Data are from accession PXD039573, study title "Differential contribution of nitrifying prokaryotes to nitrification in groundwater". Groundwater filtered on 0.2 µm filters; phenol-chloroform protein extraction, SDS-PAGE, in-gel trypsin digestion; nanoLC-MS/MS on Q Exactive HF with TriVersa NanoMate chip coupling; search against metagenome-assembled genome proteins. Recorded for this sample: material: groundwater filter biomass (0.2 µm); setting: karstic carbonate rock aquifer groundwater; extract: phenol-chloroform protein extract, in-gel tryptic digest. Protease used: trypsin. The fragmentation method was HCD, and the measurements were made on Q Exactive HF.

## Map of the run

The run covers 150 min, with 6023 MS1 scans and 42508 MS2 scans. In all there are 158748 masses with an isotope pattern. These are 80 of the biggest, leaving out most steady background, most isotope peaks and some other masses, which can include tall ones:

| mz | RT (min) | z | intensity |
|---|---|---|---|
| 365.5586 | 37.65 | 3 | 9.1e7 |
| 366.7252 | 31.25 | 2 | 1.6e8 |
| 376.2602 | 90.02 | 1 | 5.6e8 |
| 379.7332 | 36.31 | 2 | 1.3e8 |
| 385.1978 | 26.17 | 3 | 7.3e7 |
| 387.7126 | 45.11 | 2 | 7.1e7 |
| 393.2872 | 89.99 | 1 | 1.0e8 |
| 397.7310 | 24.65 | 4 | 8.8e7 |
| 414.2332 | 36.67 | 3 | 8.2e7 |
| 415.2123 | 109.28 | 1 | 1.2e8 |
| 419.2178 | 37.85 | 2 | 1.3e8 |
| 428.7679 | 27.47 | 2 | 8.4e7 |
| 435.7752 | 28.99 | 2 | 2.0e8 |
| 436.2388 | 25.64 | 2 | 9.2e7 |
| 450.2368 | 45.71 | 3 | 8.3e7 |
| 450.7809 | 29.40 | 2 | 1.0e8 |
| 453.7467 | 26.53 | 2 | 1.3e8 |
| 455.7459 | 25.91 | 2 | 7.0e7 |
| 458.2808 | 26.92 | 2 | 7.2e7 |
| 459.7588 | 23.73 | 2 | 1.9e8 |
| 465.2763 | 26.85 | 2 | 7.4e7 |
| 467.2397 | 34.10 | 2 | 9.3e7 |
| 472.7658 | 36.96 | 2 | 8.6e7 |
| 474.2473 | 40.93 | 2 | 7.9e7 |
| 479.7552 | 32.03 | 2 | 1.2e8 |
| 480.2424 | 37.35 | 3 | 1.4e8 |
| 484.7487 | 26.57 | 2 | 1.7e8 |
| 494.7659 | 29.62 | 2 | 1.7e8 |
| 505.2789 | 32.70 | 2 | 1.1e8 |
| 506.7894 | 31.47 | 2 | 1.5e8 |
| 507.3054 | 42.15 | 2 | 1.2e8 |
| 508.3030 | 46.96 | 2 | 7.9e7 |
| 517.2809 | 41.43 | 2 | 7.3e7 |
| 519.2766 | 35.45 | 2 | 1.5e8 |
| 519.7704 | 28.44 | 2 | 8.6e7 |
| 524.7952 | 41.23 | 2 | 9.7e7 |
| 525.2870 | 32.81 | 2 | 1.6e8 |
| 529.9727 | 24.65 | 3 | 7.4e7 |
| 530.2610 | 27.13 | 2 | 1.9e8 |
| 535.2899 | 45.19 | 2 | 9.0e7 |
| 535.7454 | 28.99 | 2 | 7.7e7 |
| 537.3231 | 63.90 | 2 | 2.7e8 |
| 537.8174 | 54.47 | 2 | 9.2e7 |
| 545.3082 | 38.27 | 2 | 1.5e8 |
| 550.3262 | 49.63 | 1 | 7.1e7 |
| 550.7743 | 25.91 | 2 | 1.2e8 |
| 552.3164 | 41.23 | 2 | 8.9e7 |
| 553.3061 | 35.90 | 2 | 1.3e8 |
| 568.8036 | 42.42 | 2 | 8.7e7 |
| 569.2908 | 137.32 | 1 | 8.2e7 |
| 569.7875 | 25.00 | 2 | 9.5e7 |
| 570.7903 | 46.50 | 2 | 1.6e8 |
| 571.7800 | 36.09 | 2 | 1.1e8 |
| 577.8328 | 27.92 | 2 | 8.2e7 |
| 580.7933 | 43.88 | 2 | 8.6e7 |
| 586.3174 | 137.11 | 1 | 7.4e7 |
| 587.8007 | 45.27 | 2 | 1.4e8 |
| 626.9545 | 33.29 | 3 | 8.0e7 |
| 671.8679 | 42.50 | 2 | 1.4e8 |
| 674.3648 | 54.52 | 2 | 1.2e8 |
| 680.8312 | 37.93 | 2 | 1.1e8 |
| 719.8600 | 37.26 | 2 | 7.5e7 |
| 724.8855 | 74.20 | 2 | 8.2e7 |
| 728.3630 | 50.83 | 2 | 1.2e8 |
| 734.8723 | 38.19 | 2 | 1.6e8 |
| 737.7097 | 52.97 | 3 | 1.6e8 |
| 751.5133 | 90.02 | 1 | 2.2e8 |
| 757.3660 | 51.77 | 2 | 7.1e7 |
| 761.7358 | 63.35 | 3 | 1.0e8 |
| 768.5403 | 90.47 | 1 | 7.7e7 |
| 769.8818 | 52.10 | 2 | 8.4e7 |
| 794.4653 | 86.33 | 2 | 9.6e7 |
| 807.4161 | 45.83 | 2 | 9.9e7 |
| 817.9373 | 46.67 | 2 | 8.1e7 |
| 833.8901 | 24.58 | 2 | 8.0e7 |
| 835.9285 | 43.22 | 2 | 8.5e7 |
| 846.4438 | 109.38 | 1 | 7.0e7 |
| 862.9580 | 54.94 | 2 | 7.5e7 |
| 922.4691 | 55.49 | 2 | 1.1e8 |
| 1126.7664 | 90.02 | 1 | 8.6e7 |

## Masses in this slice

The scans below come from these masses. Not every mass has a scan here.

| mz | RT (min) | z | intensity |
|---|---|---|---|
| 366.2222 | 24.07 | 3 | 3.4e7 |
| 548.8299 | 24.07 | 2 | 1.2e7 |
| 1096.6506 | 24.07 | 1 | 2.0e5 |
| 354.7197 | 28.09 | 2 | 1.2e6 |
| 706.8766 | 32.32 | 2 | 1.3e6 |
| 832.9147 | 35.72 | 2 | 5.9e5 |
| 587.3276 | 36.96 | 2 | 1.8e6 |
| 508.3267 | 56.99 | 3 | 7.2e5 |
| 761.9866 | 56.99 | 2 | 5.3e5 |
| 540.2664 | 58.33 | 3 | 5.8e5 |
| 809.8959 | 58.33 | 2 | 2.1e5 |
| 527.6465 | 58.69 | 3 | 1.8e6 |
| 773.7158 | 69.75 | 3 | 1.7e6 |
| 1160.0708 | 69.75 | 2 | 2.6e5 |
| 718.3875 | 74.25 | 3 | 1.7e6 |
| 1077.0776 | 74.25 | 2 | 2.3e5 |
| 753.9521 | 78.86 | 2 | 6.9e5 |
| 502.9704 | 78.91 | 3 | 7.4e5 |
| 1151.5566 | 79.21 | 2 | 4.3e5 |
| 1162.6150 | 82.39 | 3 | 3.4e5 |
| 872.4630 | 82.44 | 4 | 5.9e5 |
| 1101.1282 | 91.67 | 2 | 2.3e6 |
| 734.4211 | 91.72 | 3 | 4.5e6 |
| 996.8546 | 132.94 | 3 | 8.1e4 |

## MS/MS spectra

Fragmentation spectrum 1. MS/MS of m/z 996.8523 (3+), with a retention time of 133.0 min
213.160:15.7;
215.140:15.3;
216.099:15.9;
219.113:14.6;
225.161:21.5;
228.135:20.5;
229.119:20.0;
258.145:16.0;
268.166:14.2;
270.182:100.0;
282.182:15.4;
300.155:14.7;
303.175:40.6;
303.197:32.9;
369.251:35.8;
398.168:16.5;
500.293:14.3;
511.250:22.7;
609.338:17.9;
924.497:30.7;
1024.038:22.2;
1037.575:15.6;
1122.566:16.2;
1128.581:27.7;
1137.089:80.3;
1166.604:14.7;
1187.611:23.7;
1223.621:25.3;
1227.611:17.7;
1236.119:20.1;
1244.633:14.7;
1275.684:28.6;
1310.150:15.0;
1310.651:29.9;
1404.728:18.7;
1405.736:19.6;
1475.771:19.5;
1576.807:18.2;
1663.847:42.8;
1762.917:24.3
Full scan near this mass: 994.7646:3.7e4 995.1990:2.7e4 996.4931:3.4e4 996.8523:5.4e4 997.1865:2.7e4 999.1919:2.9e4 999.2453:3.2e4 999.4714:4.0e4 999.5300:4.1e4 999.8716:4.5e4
Fragment annotation:
609.338 → y5
924.497 → y8 +AMI
1762.917 → y16
1024.038 → y19++ +GNI
1137.089 → y21++ +PE
1187.611 → y22++ +T
1244.633 → y23++ +N
1310.150 → y24++ +M
270.182 → b3 +GIV
369.251 → b4 +V
500.293 → b5 +M
1128.581 → y21-NH3++
1236.119 → y23-NH3++
213.160 → int. IV
216.099 → int. NT
228.135 → int. NI
398.168 → int. PEGN
511.250 → int. PEGNI
1310.651 → y24++ 13C
Peptide: GIVVMNTPEGNIISTAEHTVAMIFSLSR selected as M+1, probability 90%

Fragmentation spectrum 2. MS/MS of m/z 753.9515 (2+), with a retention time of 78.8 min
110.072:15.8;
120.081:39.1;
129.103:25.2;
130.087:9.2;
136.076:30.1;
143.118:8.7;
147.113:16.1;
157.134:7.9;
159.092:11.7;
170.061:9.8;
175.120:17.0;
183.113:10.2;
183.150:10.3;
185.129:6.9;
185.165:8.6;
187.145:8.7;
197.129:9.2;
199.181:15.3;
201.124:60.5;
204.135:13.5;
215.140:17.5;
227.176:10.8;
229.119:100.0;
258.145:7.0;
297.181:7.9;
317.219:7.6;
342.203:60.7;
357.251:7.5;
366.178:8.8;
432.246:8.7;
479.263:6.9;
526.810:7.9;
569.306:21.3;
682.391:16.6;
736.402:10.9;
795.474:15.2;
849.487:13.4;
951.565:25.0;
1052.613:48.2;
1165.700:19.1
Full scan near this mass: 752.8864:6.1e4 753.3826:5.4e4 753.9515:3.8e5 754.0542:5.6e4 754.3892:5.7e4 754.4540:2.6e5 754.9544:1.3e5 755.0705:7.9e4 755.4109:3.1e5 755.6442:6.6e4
Fragment annotation:
147.113 → y1 +K
204.135 → y2 +G
317.219 → y3 +I
432.246 → y4 +D
569.306 → y5 +H
682.391 → y6 +L
795.474 → y7 +I
951.565 → y9 +GV
1052.613 → y10 +T
526.810 → y10++
1165.700 → y11 +I
229.119 → b2 +DL
342.203 → b3 +L
129.103 → y1-H2O
130.087 → y1-NH3
201.124 → a2
187.145 → int. IT-CO
197.129 → int. IT-H2O
199.181 → int. LL-CO
215.140 → int. IT
227.176 → int. LL
258.145 → int. TGV
366.178 → int. LHD
479.263 → int. ILHD
110.072 → Imm-H
Peptide: DLLITGVILHDIGK, probability 99%

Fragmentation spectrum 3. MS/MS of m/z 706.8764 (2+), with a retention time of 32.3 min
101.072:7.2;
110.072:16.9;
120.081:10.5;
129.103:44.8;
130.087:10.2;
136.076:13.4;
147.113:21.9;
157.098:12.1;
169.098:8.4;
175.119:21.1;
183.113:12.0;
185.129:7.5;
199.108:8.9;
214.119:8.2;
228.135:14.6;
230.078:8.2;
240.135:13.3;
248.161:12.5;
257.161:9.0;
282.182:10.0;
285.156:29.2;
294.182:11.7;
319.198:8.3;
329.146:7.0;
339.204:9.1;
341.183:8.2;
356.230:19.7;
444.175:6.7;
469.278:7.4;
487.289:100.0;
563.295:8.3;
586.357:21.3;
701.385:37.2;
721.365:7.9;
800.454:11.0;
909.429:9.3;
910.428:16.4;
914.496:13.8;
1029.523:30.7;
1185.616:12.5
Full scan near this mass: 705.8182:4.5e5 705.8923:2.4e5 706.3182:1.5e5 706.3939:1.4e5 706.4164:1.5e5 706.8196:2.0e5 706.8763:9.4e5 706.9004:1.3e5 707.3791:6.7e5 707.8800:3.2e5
Fragment annotation:
147.113 → y1 +K
248.161 → y2 +T
319.198 → y3 +A
487.289 → y5 +PA
586.357 → y6 +V
701.385 → y7 +D
800.454 → y8 +V
914.496 → y9 +N
1029.523 → y10 +D
1185.616 → y12 +GV
228.135 → b3 +AGV
285.156 → b4 +G
129.103 → y1-H2O
130.087 → y1-NH3
469.278 → y5-H2O
909.429 → b10-NH3
101.072 → a2
257.161 → a4
157.098 → int. GV
169.098 → int. PA
214.119 → int. NV
230.078 → int. DN
240.135 → int. PAA
329.146 → int. VDN
339.204 → int. VPAA
341.183 → int. PAAT
444.175 → int. DNVD
Peptide: AGVGVDNVDVPAATK, probability 99%

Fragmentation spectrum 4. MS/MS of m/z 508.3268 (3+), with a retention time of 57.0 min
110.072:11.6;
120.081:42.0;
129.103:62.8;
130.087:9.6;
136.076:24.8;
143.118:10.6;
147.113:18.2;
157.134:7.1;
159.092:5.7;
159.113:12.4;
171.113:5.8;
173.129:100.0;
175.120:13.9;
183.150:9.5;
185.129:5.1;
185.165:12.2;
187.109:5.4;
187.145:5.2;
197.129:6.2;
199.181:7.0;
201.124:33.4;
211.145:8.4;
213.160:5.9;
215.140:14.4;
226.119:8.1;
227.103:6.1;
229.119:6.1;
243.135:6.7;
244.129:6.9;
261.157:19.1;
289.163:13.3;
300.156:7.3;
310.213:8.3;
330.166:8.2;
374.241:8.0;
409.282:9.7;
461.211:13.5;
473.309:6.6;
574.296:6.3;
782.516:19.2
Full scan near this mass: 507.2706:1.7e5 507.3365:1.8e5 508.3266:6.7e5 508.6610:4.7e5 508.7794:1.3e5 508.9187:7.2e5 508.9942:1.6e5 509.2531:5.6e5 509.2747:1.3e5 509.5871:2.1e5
Fragment annotation:
147.113 → y1 +K
261.157 → y2 +N
374.241 → y3 +I
473.309 → y4 +V
782.516 → y7 +PIV
201.124 → b2 +SL
330.166 → b3 +E
129.103 → y1-H2O
130.087 → y1-NH3
244.129 → y2-NH3
173.129 → a2
300.156 → int. ELG
310.213 → int. PIV
409.282 → int. PIVV
Peptide: SLELGLKPIVVINK, probability 99%

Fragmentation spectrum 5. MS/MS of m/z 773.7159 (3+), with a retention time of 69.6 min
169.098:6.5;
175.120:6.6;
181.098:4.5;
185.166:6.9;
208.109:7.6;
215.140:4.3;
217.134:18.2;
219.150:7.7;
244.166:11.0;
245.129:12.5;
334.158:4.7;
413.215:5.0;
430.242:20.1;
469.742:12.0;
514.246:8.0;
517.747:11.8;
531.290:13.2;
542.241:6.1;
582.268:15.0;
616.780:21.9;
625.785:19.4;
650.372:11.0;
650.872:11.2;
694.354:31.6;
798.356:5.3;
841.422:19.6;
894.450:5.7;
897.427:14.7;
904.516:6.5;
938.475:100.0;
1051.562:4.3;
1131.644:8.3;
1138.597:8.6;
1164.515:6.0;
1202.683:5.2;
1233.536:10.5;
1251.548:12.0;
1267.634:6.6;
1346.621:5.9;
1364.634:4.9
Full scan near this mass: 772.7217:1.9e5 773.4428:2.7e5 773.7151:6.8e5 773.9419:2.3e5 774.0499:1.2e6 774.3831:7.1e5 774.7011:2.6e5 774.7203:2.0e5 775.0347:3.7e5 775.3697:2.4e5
Fragment annotation:
175.120 → y1 +R
430.242 → y4 +PTG
531.290 → y5 +T
694.354 → y6 +Y
841.422 → y7 +F
938.475 → y8 +P
469.742 → y8++
1051.562 → y9 +I
1138.597 → y10 +S
1267.634 → y11 +E
413.215 → y4-NH3
208.109 → b2-H2O
542.241 → b4-NH3
798.356 → b6-H2O
897.427 → b7-H2O
517.747 → b8-H2O++
1164.515 → b9-NH3
582.268 → b9-H2O++
1251.548 → b10-NH3
625.785 → b10-H2O++
1364.634 → b11-NH3
217.134 → int. PF-CO
245.129 → int. PF
334.158 → int. FW
Peptide: QPFWEQVHESIPFYTPTGR, probability 99%

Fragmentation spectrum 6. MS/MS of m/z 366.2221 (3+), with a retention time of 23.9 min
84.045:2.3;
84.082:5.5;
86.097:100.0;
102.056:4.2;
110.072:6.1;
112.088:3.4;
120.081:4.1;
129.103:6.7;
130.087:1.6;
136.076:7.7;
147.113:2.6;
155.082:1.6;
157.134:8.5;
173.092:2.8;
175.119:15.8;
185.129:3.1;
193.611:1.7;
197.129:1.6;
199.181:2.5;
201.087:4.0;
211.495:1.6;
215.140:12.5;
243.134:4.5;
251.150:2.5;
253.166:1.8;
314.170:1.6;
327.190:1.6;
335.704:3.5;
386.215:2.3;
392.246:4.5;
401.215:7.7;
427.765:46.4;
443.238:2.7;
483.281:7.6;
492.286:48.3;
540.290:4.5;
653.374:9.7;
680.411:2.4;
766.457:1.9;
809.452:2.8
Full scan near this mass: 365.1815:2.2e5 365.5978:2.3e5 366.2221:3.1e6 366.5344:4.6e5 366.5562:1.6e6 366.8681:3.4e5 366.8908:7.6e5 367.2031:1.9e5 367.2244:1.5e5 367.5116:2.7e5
Fragment annotation:
175.119 → y1 +R
401.215 → y3 +PE
335.704 → y5++ +IR
392.246 → y6++ +I
427.765 → y7++ +A
492.286 → y8++ +E
243.134 → b2 +IE
314.170 → b3 +A
540.290 → y4-NH3
653.374 → y5-NH3
327.190 → y5-NH3++
766.457 → y6-NH3
483.281 → y8-H2O++
215.140 → a2
157.134 → int. AI-CO
173.092 → int. EA-CO
185.129 → int. AI
201.087 → int. EA
84.045 → Imm-E-H2O
86.097 → Imm-L/I
102.056 → Imm-E
112.088 → Imm-R-NH3
Peptide: IEAIIRPER, probability 99%

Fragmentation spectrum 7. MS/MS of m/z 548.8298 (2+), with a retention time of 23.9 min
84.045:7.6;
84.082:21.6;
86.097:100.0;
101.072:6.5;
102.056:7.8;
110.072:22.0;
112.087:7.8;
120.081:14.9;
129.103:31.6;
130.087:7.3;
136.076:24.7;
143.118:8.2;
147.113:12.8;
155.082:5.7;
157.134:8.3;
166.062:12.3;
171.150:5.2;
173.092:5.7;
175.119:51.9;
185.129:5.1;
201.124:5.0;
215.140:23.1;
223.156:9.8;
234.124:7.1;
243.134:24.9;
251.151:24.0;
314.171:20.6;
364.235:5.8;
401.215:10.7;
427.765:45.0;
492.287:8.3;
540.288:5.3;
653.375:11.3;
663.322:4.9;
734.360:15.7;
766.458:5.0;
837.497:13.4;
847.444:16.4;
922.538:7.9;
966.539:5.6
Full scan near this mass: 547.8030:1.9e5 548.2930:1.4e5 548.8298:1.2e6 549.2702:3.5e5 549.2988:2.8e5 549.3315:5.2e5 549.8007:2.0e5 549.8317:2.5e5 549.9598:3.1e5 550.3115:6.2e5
Same neutral mass as scan 6, at another charge and at about the same time. Recurring here: that scan's b2, b3, y1, y3, y7++ and y8++.
Fragment annotation:
175.119 → y1 +R
401.215 → y3 +PE
427.765 → y7++
492.287 → y8++ +E
243.134 → b2 +IE
314.171 → b3 +A
922.538 → b8
540.288 → y4-NH3
653.375 → y5-NH3
766.458 → y6-NH3
837.497 → y7-NH3
966.539 → y8-NH3
215.140 → a2
157.134 → int. AI-CO
185.129 → int. AI
84.045 → Imm-E-H2O
86.097 → Imm-L/I
102.056 → Imm-E
112.087 → Imm-R-NH3
Peptide: IEAIIRPER, probability 98%

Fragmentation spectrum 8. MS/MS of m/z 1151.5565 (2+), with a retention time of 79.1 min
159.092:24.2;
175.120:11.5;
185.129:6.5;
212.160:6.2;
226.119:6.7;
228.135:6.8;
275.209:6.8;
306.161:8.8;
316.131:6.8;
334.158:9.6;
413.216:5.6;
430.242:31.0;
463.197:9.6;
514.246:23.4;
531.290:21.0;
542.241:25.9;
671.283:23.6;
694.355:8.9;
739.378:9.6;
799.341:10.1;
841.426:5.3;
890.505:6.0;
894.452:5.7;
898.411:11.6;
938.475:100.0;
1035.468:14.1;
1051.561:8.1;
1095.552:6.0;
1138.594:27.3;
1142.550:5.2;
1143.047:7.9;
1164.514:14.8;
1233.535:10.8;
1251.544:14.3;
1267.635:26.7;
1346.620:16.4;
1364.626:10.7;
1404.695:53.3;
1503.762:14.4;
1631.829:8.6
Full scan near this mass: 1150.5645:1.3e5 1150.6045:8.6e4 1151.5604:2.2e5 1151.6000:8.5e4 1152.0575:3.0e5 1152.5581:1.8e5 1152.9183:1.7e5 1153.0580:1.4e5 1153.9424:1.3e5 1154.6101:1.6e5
Against scan 5, the neutral mass is about 17.03 Da lighter. The peaks in common include that scan's y4, y5, y6, y7, y8, y9, y10 and y11.
Fragment annotation:
175.120 → y1 +R
430.242 → y4 +PTG
531.290 → y5 +T
694.355 → y6 +Y
841.426 → y7 +F
938.475 → y8 +P
1051.561 → y9 +I
1138.594 → y10 +S
1267.635 → y11 +E
1404.695 → y12 +H
1503.762 → y13 +V
1631.829 → y14 +Q
542.241 → b4
671.283 → b5 +E
799.341 → b6 +Q
898.411 → b7 +V
1035.468 → b8 +H
1164.514 → b9 +E
1251.544 → b10 +S
1364.626 → b11 +I
413.216 → y4-NH3
1233.535 → b10-H2O
1346.620 → b11-H2O
514.246 → a4
1142.550 → parent-H2O++
1143.047 → parent-NH3++
228.135 → int. QV
306.161 → int. FW-CO
316.131 → int. WE
334.158 → int. FW
463.197 → int. FWE
159.092 → Imm-W
Peptide: [Gln->pyro-Glu]-QPFWEQVHESIPFYTPTGR, probability 99%

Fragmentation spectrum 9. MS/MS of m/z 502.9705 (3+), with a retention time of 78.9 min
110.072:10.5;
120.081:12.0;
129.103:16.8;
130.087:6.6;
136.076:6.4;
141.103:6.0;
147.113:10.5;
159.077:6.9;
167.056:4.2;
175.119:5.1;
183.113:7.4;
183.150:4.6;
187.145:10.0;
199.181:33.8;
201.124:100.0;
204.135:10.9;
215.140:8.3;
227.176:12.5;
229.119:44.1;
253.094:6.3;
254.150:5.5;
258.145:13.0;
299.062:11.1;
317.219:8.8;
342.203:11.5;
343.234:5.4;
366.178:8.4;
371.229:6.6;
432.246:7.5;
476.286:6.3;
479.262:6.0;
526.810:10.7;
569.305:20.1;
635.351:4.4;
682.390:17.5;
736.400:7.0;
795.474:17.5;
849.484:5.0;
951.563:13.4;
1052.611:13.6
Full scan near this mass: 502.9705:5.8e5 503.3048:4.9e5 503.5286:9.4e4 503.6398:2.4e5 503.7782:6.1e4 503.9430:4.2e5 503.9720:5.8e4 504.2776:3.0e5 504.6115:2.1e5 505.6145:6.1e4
The same neutral mass as scan 2, in a different charge state and at about the same time. Shared peaks include that scan's y3, y4, y5, y6, y7, y9, y10 and y10++.
Fragment annotation:
147.113 → y1 +K
204.135 → y2 +G
317.219 → y3 +I
432.246 → y4 +D
569.305 → y5 +H
682.390 → y6 +L
795.474 → y7 +I
951.563 → y9 +GV
476.286 → y9++
1052.611 → y10 +T
526.810 → y10++
229.119 → b2 +DL
342.203 → b3 +L
129.103 → y1-H2O
130.087 → y1-NH3
201.124 → a2
159.077 → int. TG
187.145 → int. IT-CO
199.181 → int. LL-CO
215.140 → int. IT
227.176 → int. LL
253.094 → int. HD
258.145 → int. TGV
366.178 → int. LHD
371.229 → int. ITGV
479.262 → int. ILHD
110.072 → Imm-H
Peptide: DLLITGVILHDIGK, probability 99%

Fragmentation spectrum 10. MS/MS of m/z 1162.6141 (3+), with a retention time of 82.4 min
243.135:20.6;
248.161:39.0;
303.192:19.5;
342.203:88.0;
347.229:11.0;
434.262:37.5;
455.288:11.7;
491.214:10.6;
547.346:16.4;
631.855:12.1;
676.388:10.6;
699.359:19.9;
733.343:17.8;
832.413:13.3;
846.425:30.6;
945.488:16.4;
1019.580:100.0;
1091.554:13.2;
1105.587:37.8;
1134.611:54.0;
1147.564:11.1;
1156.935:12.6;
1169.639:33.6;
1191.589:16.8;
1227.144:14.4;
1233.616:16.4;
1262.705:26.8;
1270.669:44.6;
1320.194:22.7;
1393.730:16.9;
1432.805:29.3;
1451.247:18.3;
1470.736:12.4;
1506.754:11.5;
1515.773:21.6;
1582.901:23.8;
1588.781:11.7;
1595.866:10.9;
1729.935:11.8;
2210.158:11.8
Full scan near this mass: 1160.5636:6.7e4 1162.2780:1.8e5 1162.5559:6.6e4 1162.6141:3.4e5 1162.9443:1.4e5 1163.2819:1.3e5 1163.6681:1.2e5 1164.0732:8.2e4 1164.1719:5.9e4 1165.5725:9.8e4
Fragment annotation:
248.161 → y2 +TK
347.229 → y3 +V
434.262 → y4 +S
547.346 → y5 +I
676.388 → y6 +E
1019.580 → y9 +PVF
1134.611 → y10 +D
1262.705 → y11 +K
631.855 → y11++
1432.805 → y13 +GL
1595.866 → y14 +Y
1233.616 → b22++
491.214 → int. EDFV
Peptide: TLEIEDFVSDKPTDLSVYGLKDPVFEISVTK selected as M+1, probability 90%

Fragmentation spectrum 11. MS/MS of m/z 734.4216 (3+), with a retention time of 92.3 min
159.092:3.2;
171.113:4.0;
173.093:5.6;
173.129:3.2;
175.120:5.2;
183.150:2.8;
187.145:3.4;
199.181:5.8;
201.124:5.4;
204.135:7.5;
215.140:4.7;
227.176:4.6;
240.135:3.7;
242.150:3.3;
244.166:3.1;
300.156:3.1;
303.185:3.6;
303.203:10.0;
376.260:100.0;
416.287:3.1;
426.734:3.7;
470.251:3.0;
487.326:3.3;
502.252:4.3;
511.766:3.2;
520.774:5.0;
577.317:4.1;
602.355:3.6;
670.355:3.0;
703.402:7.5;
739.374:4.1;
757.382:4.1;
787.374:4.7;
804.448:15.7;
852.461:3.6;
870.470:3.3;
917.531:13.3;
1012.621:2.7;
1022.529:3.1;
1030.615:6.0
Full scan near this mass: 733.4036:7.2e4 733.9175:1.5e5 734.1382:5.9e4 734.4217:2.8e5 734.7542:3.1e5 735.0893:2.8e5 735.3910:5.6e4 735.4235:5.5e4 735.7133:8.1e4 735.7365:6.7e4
Fragment annotation:
204.135 → y2 +GK
303.203 → y3 +V
416.287 → y4 +I
487.326 → y5 +A
244.166 → y5++
602.355 → y6 +D
703.402 → y7 +T
804.448 → y8 +T
917.531 → y9 +L
1030.615 → y10 +L
173.093 → b2 +TA
670.355 → b7
757.382 → b8 +S
870.470 → b9 +I
739.374 → b8-H2O
852.461 → b9-H2O
300.156 → int. DAI
Peptide: TALQNAASISTLLLTTDAIVGK, probability 99%

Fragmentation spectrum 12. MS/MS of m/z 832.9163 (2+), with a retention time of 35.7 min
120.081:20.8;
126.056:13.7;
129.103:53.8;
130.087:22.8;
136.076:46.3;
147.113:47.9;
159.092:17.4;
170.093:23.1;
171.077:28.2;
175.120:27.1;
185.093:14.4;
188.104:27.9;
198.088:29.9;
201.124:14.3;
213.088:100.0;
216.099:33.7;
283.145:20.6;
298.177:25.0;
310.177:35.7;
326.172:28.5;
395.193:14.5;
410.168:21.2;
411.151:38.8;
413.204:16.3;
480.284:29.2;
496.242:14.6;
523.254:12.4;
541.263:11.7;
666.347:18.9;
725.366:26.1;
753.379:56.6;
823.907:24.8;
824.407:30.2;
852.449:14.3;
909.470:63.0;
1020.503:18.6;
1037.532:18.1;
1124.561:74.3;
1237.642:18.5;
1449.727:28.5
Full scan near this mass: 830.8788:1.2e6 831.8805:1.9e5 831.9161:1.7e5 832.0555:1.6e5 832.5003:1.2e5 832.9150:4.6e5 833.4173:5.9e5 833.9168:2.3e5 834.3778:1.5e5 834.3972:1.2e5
Fragment annotation:
147.113 → y1 +K
310.177 → y2 +Y
480.284 → y4 +GL
666.347 → y6 +GE
753.379 → y7 +S
852.449 → y8 +V
909.470 → y9 +G
1037.532 → y10 +Q
1124.561 → y11 +S
1237.642 → y12 +I
1449.727 → y14 +PD
725.366 → y14++
216.099 → b2 +QS
541.263 → b5 +PDI
129.103 → y1-H2O
130.087 → y1-NH3
1020.503 → y10-NH3
198.088 → b2-H2O
410.168 → b4-H2O
411.151 → b4-NH3
523.254 → b5-H2O
188.104 → a2
823.907 → parent-H2O++
185.093 → int. SP
201.124 → int. IS
213.088 → int. PD
326.172 → int. PDI
413.204 → int. SPDI
136.076 → Imm-Y
824.407 → parent-H2O++ 13C
Peptide: QSPDISQGVSGEGLYK, probability 99%

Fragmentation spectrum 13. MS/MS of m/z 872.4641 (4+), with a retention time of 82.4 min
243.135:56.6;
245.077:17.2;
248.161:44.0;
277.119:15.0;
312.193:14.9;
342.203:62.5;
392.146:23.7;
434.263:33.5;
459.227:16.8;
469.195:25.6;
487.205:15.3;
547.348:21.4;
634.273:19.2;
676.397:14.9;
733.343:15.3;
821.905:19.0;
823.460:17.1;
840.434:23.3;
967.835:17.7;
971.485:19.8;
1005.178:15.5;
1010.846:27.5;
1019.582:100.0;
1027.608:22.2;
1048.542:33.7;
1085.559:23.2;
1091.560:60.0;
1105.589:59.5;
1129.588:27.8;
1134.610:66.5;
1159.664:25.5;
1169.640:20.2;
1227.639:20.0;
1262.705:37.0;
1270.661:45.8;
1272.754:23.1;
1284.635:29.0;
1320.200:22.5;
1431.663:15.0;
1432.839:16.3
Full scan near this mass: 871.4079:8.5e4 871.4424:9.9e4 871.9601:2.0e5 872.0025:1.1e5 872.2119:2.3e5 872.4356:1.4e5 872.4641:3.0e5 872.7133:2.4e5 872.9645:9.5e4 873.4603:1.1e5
Fragment annotation:
248.161 → y2 +TK
434.263 → y4 +SV
547.348 → y5 +I
676.397 → y6 +E
823.460 → y7 +F
1019.582 → y9 +PV
1134.610 → y10 +D
1262.705 → y11 +K
392.146 → int. EDF
459.227 → int. DPVF
487.205 → int. EIED
Peptide: TLEIEDFVSDKPTDLSVYGLKDPVFEISVTK selected as M+2, probability 90%

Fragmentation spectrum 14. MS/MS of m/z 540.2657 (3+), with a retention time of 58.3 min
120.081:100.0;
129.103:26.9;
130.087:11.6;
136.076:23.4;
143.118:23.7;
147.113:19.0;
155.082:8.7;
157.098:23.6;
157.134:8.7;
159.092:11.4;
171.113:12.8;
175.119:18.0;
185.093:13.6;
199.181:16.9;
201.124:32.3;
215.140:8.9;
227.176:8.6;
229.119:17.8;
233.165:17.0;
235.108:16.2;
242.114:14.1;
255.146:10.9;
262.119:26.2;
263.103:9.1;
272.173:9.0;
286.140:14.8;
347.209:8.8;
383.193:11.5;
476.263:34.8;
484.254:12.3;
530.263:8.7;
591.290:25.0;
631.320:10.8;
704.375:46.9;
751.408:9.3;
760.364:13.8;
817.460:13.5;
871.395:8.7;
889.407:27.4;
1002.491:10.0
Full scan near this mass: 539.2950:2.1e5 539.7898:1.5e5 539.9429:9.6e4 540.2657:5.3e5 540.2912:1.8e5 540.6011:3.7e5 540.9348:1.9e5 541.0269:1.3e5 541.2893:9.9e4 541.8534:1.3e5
Fragment annotation:
147.113 → y1 +K
484.254 → y4 +HAE
631.320 → y5 +F
760.364 → y6 +E
889.407 → y7 +E
1002.491 → y8 +I
185.093 → b2 +SP
242.114 → b3 +G
129.103 → y1-H2O
130.087 → y1-NH3
871.395 → y7-H2O
157.098 → a2
286.140 → int. GID
383.193 → int. PGID
530.263 → int. PGIDF
120.081 → Imm-F
Peptide: SPGIDFIEEFHAEK, probability 99%

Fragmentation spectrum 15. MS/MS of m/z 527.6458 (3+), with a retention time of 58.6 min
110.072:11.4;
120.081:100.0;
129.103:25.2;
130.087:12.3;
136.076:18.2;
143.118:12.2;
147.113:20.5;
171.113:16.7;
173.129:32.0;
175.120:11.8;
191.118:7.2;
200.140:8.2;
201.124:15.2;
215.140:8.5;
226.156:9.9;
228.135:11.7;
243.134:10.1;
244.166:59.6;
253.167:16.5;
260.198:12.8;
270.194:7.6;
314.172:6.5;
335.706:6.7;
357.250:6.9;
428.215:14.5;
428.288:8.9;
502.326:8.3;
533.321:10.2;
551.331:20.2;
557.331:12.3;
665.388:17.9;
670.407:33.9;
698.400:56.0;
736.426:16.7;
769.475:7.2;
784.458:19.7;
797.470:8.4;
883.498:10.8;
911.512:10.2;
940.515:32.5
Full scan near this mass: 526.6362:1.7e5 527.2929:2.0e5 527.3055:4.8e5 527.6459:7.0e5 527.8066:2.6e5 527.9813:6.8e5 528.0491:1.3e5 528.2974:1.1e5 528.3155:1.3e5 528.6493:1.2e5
Fragment annotation:
147.113 → y1 +K
244.166 → y2 +P
357.250 → y3 +L
428.288 → y4 +A
557.331 → y5 +E
784.458 → y7 +NL
270.194 → b2 +IR
551.331 → b5 +PPS
698.400 → b6 +F
797.470 → b7 +V
911.512 → b8 +N
129.103 → y1-H2O
130.087 → y1-NH3
226.156 → y2-H2O
253.167 → b2-NH3
175.120 → b3-H2O++
533.321 → b5-H2O
670.407 → a6
769.475 → a7
200.140 → int. NL-CO
215.140 → int. LE-CO
228.135 → int. NL
243.134 → int. LE
314.172 → int. LEA
428.215 → int. NLEA
120.081 → Imm-F
Peptide: IRPPSFVNLEALPK, probability 99%

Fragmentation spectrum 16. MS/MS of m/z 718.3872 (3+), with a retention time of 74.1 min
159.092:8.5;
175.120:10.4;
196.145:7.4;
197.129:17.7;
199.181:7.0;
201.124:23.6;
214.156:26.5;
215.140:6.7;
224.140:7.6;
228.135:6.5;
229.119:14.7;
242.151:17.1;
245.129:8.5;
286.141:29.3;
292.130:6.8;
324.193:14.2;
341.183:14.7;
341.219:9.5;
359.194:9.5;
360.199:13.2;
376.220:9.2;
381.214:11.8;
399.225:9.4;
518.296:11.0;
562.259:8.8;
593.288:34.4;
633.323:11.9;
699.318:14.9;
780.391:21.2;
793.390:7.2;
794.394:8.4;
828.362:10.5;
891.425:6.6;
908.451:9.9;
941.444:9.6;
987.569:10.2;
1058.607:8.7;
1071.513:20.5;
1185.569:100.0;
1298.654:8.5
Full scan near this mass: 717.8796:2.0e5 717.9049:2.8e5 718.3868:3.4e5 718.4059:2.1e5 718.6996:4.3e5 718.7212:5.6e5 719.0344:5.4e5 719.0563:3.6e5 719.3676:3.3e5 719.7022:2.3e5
Fragment annotation:
175.120 → y1 +R
360.199 → y3 +AN
562.259 → y5 +SD
699.318 → y6 +H
828.362 → y7 +E
941.444 → y8 +L
1185.569 → y10 +PF
593.288 → y10++
1298.654 → y11 +I
242.151 → b2 +QL
341.219 → b3 +V
224.140 → b2-H2O
324.193 → b3-NH3
381.214 → b4-NH3
214.156 → a2
201.124 → int. SL
245.129 → int. PF
359.194 → int. SASL
Peptide: QLVGVSASLIPFLEHSDANR, probability 99%

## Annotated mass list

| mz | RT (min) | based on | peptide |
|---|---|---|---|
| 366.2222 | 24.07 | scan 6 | IEAIIRPER |
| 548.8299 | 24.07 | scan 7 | IEAIIRPER |
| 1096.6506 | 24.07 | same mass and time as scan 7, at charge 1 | IEAIIRPER |
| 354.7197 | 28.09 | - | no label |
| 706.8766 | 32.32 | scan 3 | AGVGVDNVDVPAATK |
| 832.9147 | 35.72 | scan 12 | QSPDISQGVSGEGLYK |
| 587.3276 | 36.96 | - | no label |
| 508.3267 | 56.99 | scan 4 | SLELGLKPIVVINK |
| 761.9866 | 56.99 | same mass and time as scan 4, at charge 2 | SLELGLKPIVVINK |
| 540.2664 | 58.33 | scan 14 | SPGIDFIEEFHAEK |
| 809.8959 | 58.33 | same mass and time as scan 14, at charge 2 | SPGIDFIEEFHAEK |
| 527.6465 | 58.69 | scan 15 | IRPPSFVNLEALPK |
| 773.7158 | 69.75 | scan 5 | QPFWEQVHESIPFYTPTGR |
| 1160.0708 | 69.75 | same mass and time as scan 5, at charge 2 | QPFWEQVHESIPFYTPTGR |
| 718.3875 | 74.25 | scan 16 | QLVGVSASLIPFLEHSDANR |
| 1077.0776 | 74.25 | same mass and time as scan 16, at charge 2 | QLVGVSASLIPFLEHSDANR |
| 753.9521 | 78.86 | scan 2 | DLLITGVILHDIGK |
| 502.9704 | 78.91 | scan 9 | DLLITGVILHDIGK |
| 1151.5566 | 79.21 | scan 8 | [Gln->pyro-Glu]-QPFWEQVHESIPFYTPTGR |
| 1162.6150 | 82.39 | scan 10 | TLEIEDFVSDKPTDLSVYGLKDPVFEISVTK selected as M+1 |
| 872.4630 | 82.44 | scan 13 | TLEIEDFVSDKPTDLSVYGLKDPVFEISVTK selected as M+2 |
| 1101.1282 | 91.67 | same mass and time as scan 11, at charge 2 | TALQNAASISTLLLTTDAIVGK |
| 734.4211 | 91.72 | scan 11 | TALQNAASISTLLLTTDAIVGK |
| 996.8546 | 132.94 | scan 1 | GIVVMNTPEGNIISTAEHTVAMIFSLSR selected as M+1 |